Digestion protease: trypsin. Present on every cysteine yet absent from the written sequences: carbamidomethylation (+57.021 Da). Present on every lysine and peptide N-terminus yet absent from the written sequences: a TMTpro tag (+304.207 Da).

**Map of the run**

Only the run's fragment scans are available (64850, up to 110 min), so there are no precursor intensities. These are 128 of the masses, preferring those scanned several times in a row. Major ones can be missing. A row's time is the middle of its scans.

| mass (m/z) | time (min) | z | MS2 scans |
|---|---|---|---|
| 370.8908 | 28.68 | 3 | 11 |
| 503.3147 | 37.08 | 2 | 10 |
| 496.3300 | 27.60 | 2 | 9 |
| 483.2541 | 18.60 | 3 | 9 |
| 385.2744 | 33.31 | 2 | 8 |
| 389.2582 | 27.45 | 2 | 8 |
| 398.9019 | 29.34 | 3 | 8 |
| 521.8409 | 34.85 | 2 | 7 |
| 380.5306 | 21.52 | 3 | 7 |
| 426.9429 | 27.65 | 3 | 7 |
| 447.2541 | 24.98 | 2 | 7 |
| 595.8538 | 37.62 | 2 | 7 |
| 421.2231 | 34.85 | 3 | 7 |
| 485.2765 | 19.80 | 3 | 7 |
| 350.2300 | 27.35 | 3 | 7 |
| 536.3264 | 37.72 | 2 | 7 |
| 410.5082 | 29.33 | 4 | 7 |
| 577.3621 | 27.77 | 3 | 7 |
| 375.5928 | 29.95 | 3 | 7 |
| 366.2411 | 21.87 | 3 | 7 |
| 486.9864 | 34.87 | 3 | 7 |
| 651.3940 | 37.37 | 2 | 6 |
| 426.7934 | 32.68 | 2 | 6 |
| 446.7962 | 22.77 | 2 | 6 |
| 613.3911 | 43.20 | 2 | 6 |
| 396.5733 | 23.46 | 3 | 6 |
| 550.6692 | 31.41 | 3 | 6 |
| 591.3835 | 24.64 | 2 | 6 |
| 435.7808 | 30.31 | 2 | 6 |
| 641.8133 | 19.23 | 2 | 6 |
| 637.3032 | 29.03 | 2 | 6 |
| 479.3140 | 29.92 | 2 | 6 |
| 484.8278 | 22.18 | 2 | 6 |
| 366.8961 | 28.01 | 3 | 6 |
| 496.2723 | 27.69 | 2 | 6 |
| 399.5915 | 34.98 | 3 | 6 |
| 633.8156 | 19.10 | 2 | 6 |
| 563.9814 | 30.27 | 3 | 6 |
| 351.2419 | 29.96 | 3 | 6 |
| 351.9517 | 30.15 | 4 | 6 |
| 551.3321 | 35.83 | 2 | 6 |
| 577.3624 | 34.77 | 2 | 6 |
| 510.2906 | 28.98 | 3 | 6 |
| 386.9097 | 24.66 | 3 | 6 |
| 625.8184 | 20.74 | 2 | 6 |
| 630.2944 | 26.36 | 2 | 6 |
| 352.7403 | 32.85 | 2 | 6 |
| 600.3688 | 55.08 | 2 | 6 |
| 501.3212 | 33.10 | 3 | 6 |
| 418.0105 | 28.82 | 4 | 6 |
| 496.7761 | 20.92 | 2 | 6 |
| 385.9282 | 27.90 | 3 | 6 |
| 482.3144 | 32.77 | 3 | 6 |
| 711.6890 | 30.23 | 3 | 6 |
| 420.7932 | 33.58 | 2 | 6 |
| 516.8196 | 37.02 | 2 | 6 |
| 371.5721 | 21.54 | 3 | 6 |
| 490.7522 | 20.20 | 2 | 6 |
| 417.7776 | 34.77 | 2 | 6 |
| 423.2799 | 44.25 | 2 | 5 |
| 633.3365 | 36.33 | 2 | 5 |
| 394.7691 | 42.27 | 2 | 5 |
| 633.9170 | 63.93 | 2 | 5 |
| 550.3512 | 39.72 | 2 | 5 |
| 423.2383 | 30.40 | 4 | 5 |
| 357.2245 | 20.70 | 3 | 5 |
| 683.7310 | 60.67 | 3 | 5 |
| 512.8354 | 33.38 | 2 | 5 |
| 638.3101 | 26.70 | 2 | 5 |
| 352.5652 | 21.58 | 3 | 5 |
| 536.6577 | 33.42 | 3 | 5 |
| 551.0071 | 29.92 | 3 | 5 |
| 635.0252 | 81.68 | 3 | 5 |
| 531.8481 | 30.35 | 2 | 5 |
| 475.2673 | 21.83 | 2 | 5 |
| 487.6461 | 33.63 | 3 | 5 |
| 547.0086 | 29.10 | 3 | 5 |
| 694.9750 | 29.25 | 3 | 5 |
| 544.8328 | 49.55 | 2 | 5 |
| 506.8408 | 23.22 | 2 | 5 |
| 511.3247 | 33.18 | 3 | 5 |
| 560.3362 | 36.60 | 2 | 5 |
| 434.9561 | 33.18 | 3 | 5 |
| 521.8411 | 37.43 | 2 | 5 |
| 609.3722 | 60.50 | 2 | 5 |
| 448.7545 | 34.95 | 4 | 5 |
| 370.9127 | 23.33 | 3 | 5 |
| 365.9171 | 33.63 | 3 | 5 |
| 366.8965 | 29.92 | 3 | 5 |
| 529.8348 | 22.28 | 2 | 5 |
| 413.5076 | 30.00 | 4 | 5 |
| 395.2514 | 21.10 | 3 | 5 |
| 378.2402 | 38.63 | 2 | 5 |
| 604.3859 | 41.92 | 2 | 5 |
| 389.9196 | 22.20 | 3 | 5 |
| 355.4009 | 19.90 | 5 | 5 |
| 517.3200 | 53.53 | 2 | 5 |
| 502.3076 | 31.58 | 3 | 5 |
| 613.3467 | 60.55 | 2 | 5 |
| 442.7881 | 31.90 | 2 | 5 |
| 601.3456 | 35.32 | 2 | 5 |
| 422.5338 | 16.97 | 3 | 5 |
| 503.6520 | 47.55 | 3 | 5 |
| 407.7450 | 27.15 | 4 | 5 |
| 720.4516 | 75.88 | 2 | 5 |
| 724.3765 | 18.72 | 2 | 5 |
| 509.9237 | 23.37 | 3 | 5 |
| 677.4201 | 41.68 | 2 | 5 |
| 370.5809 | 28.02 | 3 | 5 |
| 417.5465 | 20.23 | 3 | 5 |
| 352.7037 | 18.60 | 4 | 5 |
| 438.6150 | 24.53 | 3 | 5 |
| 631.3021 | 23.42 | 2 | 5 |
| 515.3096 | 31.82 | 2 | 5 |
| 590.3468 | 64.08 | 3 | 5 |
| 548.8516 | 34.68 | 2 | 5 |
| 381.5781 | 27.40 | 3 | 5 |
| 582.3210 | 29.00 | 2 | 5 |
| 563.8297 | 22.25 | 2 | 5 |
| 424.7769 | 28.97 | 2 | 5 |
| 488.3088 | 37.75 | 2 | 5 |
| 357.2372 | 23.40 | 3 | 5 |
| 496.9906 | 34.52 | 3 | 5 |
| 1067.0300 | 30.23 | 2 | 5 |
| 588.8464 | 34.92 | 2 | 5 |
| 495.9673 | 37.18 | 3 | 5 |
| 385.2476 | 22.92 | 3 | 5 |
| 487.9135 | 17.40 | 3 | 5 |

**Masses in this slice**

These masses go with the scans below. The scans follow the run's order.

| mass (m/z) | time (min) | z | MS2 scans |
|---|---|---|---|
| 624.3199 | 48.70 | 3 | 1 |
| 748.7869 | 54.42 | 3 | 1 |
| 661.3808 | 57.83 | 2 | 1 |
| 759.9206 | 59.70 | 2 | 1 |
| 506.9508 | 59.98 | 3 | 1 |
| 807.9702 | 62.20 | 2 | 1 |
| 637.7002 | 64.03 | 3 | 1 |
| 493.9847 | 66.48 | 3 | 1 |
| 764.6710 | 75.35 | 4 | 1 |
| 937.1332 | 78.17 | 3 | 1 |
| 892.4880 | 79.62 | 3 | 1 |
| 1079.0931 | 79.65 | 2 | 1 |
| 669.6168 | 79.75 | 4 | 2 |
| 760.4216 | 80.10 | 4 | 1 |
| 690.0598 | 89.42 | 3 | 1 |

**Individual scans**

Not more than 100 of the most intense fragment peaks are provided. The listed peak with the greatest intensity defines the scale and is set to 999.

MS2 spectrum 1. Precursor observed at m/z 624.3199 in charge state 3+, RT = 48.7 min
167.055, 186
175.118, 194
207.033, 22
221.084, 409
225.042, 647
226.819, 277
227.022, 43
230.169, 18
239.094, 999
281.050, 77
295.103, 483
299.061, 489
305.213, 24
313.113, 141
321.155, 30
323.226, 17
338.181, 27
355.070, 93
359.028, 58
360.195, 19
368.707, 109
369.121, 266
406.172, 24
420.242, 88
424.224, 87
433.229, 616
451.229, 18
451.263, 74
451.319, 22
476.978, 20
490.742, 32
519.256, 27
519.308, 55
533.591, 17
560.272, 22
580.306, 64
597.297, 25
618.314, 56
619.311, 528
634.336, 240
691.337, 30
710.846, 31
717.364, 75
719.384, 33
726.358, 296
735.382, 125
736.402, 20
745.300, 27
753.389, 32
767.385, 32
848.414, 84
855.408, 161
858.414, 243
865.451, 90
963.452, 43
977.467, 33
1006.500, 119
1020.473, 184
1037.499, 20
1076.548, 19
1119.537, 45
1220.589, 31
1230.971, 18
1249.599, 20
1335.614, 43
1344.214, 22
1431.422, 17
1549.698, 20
Proposed peptides:
  DVDTVGDERELYR - confident, 99%
Matched peaks: 175.118 -> y1; 338.181 -> y2; 451.263 -> y3; 580.306 -> y4; 736.402 -> y5; 368.707 -> y5(2+); 865.451 -> y6; 433.229 -> y6(2+); 490.742 -> y7(2+); 1037.499 -> y8; 519.256 -> y8(2+); 619.311 -> y10(2+); 726.358 -> y12(2+); 420.242 -> b1; 519.308 -> b2; 634.336 -> b3; 735.382 -> b4; 1006.500 -> b7; 710.846 -> b10(2+); 767.385 -> b11(2+); 321.155 -> y2-NH3; 719.384 -> y5-NH3; 360.195 -> y5-NH3(2+); 424.224 -> y6-H2O(2+); 963.452 -> y7-NH3; 1020.473 -> y8-NH3; 1119.537 -> y9-NH3; 560.272 -> y9-NH3(2+); 1220.589 -> y10-NH3; 1335.614 -> y11-NH3; 618.314 -> parent-H2O(3+); 305.213 -> whole tag

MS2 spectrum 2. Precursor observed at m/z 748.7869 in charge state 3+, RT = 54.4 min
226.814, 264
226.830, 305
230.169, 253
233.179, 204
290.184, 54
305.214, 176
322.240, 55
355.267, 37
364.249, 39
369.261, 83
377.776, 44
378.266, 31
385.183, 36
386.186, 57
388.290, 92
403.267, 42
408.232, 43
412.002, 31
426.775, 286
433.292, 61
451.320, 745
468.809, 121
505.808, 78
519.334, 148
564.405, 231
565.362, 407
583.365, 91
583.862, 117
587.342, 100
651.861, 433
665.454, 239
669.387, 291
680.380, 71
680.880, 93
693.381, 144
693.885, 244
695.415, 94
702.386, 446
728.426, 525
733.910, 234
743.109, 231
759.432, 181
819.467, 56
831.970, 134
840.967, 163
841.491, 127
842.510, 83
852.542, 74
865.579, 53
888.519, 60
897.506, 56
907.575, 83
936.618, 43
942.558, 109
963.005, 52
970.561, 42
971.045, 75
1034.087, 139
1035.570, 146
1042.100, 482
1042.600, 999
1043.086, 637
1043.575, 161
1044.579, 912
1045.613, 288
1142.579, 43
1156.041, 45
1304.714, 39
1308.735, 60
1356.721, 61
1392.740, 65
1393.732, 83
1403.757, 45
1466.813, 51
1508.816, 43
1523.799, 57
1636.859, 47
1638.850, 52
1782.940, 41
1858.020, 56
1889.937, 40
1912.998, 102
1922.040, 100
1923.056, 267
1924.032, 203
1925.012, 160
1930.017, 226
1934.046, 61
Proposed peptides:
  KQATQGDELTIK - confident, 99%
Matched peaks: 451.320 -> y1; 564.405 -> y2; 665.454 -> y3; 907.575 -> y5; 1308.735 -> y9; 369.261 -> b1(2+); 865.579 -> b2; 433.292 -> b2(2+); 936.618 -> b3; 468.809 -> b3(2+); 519.334 -> b4(2+); 583.365 -> b5(2+); 669.387 -> b7(2+); 1466.813 -> b8; 733.910 -> b8(2+); 840.967 -> b10(2+); 897.506 -> b11(2+); 831.970 -> b10-H2O(2+); 888.519 -> b11-H2O(2+); 743.109 -> parent-NH3(3+); 305.214 -> whole tag; 583.862 -> b5(2+)+i

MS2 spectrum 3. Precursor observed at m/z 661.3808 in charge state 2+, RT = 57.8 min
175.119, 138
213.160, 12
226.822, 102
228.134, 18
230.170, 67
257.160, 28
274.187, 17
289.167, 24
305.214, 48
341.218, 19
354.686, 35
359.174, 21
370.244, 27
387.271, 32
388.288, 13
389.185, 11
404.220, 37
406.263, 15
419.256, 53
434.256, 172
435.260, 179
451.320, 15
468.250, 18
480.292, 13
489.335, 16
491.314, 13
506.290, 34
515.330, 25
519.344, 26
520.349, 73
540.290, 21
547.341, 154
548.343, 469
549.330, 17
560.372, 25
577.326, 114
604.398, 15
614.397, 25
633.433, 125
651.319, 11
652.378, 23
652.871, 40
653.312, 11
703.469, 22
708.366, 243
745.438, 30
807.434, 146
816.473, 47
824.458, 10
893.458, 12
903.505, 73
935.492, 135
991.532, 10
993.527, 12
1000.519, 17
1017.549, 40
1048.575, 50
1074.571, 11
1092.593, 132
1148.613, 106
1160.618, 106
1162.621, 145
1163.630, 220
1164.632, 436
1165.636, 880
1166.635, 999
Proposed peptides:
  NSAMVQLVR - confident, 99%
Matched peaks: 175.119 -> y1; 274.187 -> y2; 387.271 -> y3; 515.330 -> y4; 614.397 -> y5; 745.438 -> y6; 816.473 -> y7; 903.505 -> y8; 419.256 -> b1; 506.290 -> b2; 577.326 -> b3; 708.366 -> b4; 807.434 -> b5; 935.492 -> b6; 1048.575 -> b7; 257.160 -> y2-NH3; 370.244 -> y3-NH3; 549.330 -> a3; 652.378 -> parent-H2O(2+); 652.871 -> parent-NH3(2+); 341.218 -> int(VQL); 359.174 -> int(MVQ); 389.185 -> int(SAMV); 305.214 -> whole tag

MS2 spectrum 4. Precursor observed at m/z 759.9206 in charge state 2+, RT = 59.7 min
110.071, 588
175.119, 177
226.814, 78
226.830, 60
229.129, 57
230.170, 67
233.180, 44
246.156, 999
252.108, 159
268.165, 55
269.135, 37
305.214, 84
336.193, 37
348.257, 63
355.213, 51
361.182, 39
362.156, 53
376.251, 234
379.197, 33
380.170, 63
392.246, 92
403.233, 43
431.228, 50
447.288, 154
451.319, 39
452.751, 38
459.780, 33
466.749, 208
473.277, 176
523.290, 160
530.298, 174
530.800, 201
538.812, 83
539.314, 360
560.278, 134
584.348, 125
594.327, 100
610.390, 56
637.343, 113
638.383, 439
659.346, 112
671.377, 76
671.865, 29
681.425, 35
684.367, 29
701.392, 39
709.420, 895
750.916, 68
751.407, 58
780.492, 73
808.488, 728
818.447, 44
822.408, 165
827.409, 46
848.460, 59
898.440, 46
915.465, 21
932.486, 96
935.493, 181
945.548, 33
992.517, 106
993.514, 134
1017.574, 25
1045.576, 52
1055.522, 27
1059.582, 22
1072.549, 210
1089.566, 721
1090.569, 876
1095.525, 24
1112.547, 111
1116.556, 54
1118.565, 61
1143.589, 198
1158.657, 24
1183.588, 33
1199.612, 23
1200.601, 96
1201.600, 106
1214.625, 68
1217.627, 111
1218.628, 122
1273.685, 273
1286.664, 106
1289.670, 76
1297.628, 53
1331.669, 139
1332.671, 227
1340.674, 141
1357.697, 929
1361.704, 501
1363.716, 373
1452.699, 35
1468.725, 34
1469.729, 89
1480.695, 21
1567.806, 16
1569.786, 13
Proposed peptides:
  AAHSFNLLDAR - confident, 99%
Matched peaks: 175.119 -> y1; 246.156 -> y2; 361.182 -> y3; 701.392 -> y6; 848.460 -> y7; 935.493 -> y8; 1072.549 -> y9; 1143.589 -> y10; 376.251 -> b1; 447.288 -> b2; 584.348 -> b3; 671.377 -> b4; 818.447 -> b5; 932.486 -> b6; 466.749 -> b6(2+); 1045.576 -> b7; 523.290 -> b7(2+); 1158.657 -> b8; 1273.685 -> b9; 637.343 -> b9(2+); 229.129 -> y2-NH3; 684.367 -> y6-NH3; 1055.522 -> y9-NH3; 915.465 -> b6-NH3; 348.257 -> a1; 1017.574 -> a7; 750.916 -> parent-H2O(2+); 751.407 -> parent-NH3(2+); 110.071 -> immonium H; 305.214 -> whole tag

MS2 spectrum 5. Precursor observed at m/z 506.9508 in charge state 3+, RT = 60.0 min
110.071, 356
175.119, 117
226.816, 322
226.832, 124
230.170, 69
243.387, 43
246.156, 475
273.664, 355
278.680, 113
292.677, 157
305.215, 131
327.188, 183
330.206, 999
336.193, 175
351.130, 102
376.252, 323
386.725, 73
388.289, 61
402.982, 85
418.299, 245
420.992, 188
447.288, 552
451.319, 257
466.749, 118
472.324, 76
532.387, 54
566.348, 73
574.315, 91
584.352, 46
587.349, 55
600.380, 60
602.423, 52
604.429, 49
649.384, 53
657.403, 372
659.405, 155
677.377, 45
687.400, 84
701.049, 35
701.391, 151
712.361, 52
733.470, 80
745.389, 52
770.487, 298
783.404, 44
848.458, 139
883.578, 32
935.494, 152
Same neutral mass as scan 4, at another charge and at about the same time. Shared peaks include scan 4's b2, b3, b6(2+), y1, y2, y6, y7 and y8.
Proposed peptides:
  AAHSFNLLDAR - confident, 99%
Matched peaks: 175.119 -> y1; 246.156 -> y2; 587.349 -> y5; 701.391 -> y6; 848.458 -> y7; 935.494 -> y8; 376.252 -> b1; 447.288 -> b2; 584.352 -> b3; 292.677 -> b3(2+); 336.193 -> b4(2+); 466.749 -> b6(2+); 327.188 -> b4-H2O(2+); 110.071 -> immonium H; 305.215 -> whole tag

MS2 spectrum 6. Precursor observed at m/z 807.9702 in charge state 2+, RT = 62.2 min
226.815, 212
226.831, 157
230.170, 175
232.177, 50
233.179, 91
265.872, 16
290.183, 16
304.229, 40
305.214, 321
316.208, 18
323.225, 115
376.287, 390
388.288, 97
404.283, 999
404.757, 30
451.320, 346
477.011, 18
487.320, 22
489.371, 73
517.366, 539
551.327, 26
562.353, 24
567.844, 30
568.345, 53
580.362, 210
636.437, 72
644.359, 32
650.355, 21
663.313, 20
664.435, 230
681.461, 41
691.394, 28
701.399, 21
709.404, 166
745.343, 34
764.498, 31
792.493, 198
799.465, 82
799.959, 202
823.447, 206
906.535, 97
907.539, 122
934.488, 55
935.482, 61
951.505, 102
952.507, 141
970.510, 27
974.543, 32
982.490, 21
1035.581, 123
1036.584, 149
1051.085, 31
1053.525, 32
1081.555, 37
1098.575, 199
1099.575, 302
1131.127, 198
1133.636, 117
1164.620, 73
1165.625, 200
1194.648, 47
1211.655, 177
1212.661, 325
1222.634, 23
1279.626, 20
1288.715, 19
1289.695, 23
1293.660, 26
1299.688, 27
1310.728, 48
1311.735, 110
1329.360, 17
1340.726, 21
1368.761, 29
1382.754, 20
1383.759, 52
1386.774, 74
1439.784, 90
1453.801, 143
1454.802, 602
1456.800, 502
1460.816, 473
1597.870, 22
Proposed peptides:
  VIFQNEEK - confident, 99%
Matched peaks: 451.320 -> y1; 580.362 -> y2; 709.404 -> y3; 823.447 -> y4; 951.505 -> y5; 1098.575 -> y6; 1211.655 -> y7; 404.283 -> b1; 517.366 -> b2; 664.435 -> b3; 792.493 -> b4; 906.535 -> b5; 1035.581 -> b6; 1164.620 -> b7; 562.353 -> y2-H2O; 691.394 -> y3-H2O; 934.488 -> y5-NH3; 1081.555 -> y6-NH3; 376.287 -> a1; 489.371 -> a2; 636.437 -> a3; 764.498 -> a4; 799.465 -> parent-NH3(2+); 305.214 -> whole tag; 1036.584 -> b6+i

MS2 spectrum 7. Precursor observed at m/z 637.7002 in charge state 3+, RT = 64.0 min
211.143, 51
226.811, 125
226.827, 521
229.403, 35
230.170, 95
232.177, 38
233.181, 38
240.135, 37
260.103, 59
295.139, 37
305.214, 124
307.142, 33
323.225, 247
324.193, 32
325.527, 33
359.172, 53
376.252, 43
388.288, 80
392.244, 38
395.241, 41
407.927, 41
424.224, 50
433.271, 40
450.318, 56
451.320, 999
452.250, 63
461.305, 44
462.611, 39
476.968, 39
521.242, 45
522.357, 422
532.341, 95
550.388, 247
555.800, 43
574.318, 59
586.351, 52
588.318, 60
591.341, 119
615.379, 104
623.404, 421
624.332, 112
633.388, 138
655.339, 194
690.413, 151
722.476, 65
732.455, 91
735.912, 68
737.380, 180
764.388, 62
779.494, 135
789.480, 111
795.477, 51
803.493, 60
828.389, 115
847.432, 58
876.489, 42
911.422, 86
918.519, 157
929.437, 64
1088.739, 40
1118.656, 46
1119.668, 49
Proposed peptides:
  AGVTVADPTNMVK - confident, 99%
Matched peaks: 451.320 -> y1; 550.388 -> y2; 795.477 -> y4; 376.252 -> b1; 433.271 -> b2; 532.341 -> b3; 633.388 -> b4; 732.455 -> b5; 803.493 -> b6; 918.519 -> b7; 615.379 -> b4-H2O; 305.214 -> whole tag

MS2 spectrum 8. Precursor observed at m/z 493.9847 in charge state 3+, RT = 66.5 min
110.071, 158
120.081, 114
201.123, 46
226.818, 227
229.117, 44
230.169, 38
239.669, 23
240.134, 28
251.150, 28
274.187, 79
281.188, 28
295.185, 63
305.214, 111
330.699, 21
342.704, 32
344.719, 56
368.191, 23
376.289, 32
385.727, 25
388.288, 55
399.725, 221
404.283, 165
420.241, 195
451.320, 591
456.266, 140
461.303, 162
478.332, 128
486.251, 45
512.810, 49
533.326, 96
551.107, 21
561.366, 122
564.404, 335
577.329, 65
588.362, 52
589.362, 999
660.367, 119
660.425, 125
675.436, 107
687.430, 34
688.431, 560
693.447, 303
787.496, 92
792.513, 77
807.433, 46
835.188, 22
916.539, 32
Proposed peptides:
  VGQVVELK - confident, 99%
Matched peaks: 451.320 -> y1; 564.404 -> y2; 693.447 -> y3; 792.513 -> y4; 404.283 -> b1; 461.303 -> b2; 589.362 -> b3; 688.431 -> b4; 787.496 -> b5; 916.539 -> b6; 675.436 -> y3-H2O; 376.289 -> a1; 561.366 -> a3; 201.123 -> int(VE-CO); 229.117 -> int(VE); 305.214 -> whole tag

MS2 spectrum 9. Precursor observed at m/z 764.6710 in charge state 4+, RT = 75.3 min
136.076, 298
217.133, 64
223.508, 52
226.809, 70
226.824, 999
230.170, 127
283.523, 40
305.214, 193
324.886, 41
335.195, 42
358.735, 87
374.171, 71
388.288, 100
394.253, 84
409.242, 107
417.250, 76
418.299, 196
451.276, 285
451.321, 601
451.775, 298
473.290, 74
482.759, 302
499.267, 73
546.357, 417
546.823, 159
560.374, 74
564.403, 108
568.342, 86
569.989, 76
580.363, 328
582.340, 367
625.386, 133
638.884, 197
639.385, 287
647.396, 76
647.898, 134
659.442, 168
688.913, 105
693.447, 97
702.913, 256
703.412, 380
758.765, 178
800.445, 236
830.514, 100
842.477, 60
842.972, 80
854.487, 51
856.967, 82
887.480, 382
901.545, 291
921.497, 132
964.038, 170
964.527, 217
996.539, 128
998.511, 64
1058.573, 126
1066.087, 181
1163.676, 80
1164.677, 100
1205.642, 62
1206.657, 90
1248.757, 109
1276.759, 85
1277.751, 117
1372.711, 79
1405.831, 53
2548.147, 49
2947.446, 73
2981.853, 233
Proposed peptides:
  IQIGNAYPFEEEKSM(ox)EIK picked at isotope +1 - fairly confident, 85%
  something else - doubtful, 15%
Matched peaks: 451.321 -> y1; 564.403 -> y2; 693.447 -> y3; 418.299 -> b1; 546.357 -> b2; 659.442 -> b3; 830.514 -> b5; 901.545 -> b6; 800.445 -> y8-H2O(2+); 374.171 -> int(PFE); 136.076 -> immonium Y; 305.214 -> whole tag

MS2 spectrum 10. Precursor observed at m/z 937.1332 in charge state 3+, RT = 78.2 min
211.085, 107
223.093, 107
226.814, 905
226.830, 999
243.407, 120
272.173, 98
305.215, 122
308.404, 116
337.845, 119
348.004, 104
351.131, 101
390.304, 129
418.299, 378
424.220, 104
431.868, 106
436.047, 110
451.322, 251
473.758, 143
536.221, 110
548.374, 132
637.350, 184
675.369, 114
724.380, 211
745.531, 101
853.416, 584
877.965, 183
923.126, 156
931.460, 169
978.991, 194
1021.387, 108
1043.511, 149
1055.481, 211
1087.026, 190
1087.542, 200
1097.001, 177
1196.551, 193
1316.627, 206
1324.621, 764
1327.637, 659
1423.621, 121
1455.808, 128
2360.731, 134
Proposed peptides:
  LQAGAFNYSLNRDSDESWYLR - fairly confident, 90%
Matched peaks: 637.350 -> y4; 724.380 -> y5; 853.416 -> y6; 1055.481 -> y8; 1097.001 -> y18(2+); 1196.551 -> y20(2+); 418.299 -> b1; 877.965 -> b13(2+); 978.991 -> b15(2+); 1043.511 -> b16(2+); 1087.026 -> b17(2+); 1423.621 -> y11-NH3; 390.304 -> a1; 931.460 -> parent-NH3(3+); 305.215 -> whole tag

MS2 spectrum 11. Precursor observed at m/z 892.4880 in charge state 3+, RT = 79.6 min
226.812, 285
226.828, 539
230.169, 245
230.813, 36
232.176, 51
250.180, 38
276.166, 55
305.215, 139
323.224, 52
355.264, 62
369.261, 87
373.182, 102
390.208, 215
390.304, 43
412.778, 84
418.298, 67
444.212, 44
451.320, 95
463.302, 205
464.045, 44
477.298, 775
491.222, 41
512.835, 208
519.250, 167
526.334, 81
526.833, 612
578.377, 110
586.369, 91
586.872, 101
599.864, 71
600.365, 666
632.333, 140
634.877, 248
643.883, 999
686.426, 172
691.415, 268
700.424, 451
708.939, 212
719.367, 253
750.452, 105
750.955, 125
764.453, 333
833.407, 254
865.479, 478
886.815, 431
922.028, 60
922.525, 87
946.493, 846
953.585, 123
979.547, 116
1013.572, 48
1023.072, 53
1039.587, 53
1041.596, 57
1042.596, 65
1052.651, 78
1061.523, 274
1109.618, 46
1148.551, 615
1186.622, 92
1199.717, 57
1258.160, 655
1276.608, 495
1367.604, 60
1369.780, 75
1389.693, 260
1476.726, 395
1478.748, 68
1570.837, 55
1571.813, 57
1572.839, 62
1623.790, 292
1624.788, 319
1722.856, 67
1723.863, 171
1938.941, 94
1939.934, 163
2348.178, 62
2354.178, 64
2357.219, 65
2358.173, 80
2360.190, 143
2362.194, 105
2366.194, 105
Proposed peptides:
  KSEVFSLQSDLNSLENTR - confident, 99%
Matched peaks: 276.166 -> y2; 390.208 -> y3; 519.250 -> y4; 632.333 -> y5; 719.367 -> y6; 833.407 -> y7; 946.493 -> y8; 1061.523 -> y9; 1148.551 -> y10; 1276.608 -> y11; 1389.693 -> y12; 1476.726 -> y13; 1623.790 -> y14; 1722.856 -> y15; 1938.941 -> y17; 369.261 -> b1(2+); 412.778 -> b2(2+); 953.585 -> b3; 477.298 -> b3(2+); 1052.651 -> b4; 526.833 -> b4(2+); 1199.717 -> b5; 600.365 -> b5(2+); 643.883 -> b6(2+); 700.424 -> b7(2+); 764.453 -> b8(2+); 865.479 -> b10(2+); 922.028 -> b11(2+); 373.182 -> y3-NH3; 634.877 -> b6-H2O(2+); 691.415 -> b7-H2O(2+); 886.815 -> parent-NH3(3+); 305.215 -> whole tag; 922.525 -> b11(2+)+i; 1624.788 -> y14+i; 1939.934 -> y17+i

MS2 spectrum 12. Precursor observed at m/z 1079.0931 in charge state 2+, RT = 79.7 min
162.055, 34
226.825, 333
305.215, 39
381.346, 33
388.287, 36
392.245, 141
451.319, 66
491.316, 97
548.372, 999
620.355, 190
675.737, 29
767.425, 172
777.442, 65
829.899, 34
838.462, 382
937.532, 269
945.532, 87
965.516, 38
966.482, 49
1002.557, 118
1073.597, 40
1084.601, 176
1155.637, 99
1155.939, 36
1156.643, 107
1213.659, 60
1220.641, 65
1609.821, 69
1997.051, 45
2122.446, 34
Proposed peptides:
  SVEFAVFAGPANDPK - confident, 99%
Matched peaks: 451.319 -> y1; 548.372 -> y2; 777.442 -> y4; 945.532 -> y6; 1002.557 -> y7; 1073.597 -> y8; 392.245 -> b1; 491.316 -> b2; 620.355 -> b3; 767.425 -> b4; 838.462 -> b5; 937.532 -> b6; 1084.601 -> b7; 1155.637 -> b8; 1609.821 -> b13; 305.215 -> whole tag; 1156.643 -> b8+i

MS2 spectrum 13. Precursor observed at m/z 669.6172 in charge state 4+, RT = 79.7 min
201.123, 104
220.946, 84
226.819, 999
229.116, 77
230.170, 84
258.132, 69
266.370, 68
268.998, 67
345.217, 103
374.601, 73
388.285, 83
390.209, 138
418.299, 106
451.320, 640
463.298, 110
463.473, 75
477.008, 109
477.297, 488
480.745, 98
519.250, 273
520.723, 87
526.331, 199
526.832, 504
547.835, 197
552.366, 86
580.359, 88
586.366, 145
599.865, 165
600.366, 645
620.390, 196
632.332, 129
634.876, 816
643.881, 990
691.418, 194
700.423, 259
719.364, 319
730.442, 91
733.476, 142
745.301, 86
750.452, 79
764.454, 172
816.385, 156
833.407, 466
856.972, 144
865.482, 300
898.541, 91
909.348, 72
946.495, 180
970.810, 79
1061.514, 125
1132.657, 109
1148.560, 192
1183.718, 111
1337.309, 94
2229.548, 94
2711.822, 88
The same neutral mass as scan 11, in a different charge state and at about the same time. Recurring here: that scan's y3, y4, y5, y6, y7, y8, y9 and y10.
Proposed peptides:
  KSEVFSLQSDLNSLENTR - confident, 99%
Matched peaks: 390.209 -> y3; 519.250 -> y4; 632.332 -> y5; 719.364 -> y6; 833.407 -> y7; 946.495 -> y8; 1061.514 -> y9; 1148.560 -> y10; 477.297 -> b3(2+); 526.832 -> b4(2+); 600.366 -> b5(2+); 643.881 -> b6(2+); 700.423 -> b7(2+); 764.454 -> b8(2+); 865.482 -> b10(2+); 816.385 -> y7-NH3; 634.876 -> b6-H2O(2+); 691.418 -> b7-H2O(2+); 856.972 -> b10-NH3(2+); 201.123 -> int(SL); 229.116 -> int(EV)

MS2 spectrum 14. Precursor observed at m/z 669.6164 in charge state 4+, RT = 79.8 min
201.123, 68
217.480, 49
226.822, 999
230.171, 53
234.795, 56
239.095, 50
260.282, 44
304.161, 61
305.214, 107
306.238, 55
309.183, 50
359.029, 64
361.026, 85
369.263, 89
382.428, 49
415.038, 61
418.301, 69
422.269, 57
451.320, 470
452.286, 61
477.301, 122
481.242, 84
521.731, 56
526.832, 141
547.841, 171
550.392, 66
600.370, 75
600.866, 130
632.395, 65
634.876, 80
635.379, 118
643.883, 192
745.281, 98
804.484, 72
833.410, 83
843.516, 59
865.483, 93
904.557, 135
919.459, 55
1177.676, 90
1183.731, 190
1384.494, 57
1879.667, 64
The same precursor as scan 13 and at about the same time. The peaks in common include that scan's b3(2+), b4(2+), b5(2+), b6(2+), b10(2+) and y7.
Proposed peptides:
  KSEVFSLQSDLNSLENTR - fairly confident, 90%
Matched peaks: 833.410 -> y7; 369.263 -> b1(2+); 477.301 -> b3(2+); 526.832 -> b4(2+); 600.370 -> b5(2+); 643.883 -> b6(2+); 865.483 -> b10(2+); 634.876 -> b6-H2O(2+); 305.214 -> whole tag; 635.379 -> b6-H2O(2+)+i

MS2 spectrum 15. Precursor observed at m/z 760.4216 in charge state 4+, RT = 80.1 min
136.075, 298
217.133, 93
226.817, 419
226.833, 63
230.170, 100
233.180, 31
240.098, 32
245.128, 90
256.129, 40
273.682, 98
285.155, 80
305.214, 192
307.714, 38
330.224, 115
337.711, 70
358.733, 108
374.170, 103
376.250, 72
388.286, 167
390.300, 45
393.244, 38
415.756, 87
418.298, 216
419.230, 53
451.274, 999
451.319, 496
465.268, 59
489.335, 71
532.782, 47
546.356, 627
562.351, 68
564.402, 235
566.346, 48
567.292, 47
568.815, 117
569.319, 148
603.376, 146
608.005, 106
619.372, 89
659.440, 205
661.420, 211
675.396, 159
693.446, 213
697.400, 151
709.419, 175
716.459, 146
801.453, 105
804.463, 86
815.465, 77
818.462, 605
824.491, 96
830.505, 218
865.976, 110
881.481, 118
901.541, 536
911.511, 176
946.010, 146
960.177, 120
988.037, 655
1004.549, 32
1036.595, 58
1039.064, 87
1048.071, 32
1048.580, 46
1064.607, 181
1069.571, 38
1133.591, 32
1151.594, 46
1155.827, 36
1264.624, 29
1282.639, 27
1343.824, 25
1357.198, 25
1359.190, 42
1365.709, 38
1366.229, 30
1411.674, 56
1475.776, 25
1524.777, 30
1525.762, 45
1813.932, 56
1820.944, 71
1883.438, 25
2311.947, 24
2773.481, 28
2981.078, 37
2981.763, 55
Proposed peptides:
  IQIGNAYPFEEEKSMEIK - confident, 99%
Matched peaks: 451.319 -> y1; 564.402 -> y2; 693.446 -> y3; 824.491 -> y4; 911.511 -> y5; 1343.824 -> y6; 801.453 -> y8(2+); 865.976 -> y9(2+); 988.037 -> y11(2+); 1069.571 -> y12(2+); 418.298 -> b1; 546.356 -> b2; 659.440 -> b3; 716.459 -> b4; 830.505 -> b5; 901.541 -> b6; 1064.607 -> b7; 390.300 -> a1; 217.133 -> int(PF-CO); 245.128 -> int(PF); 285.155 -> int(IGN); 374.170 -> int(PFE); 562.351 -> int(EK); 136.075 -> immonium Y; 305.214 -> whole tag

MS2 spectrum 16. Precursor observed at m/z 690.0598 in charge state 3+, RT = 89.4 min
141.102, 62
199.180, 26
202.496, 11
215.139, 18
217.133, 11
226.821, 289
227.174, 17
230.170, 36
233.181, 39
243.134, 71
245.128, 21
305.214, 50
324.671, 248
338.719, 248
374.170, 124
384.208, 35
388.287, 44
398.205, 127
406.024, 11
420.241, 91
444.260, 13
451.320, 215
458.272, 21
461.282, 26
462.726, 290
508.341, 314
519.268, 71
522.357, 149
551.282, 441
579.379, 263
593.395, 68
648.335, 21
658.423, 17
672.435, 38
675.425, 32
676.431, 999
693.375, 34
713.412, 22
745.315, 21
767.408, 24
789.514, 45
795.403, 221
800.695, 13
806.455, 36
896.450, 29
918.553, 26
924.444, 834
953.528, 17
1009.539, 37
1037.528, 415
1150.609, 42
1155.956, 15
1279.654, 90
Proposed peptides:
  DMPFELIEIPAGK - confident, 99%
Matched peaks: 451.320 -> y1; 508.341 -> y2; 579.379 -> y3; 676.431 -> y4; 338.719 -> y4(2+); 789.514 -> y5; 918.553 -> y6; 420.241 -> b1; 551.282 -> b2; 648.335 -> b3; 795.403 -> b4; 924.444 -> b5; 1037.528 -> b6; 1150.609 -> b7; 1279.654 -> b8; 658.423 -> y4-H2O; 767.408 -> a4; 896.450 -> a5; 1009.539 -> a6; 199.180 -> int(LI-CO); 215.139 -> int(EL-CO); 217.133 -> int(PF-CO); 227.174 -> int(LI); 243.134 -> int(EL); 245.128 -> int(PF); 374.170 -> int(PFE); 305.214 -> whole tag

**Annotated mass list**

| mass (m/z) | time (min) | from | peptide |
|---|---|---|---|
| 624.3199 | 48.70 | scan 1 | DVDTVGDERELYR |
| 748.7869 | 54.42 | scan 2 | KQATQGDELTIK |
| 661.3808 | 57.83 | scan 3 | NSAMVQLVR |
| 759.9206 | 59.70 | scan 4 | AAHSFNLLDAR |
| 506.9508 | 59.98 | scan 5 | AAHSFNLLDAR |
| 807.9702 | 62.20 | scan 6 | VIFQNEEK |
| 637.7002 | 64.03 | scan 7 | AGVTVADPTNMVK |
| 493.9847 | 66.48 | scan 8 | VGQVVELK |
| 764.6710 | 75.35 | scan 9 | IQIGNAYPFEEEKSM(ox)EIK picked at isotope +1 |
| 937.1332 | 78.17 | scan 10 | LQAGAFNYSLNRDSDESWYLR |
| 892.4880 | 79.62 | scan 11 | KSEVFSLQSDLNSLENTR |
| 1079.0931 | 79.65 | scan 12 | SVEFAVFAGPANDPK |
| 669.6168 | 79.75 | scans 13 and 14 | KSEVFSLQSDLNSLENTR |
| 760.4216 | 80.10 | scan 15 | IQIGNAYPFEEEKSMEIK |
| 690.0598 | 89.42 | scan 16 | DMPFELIEIPAGK |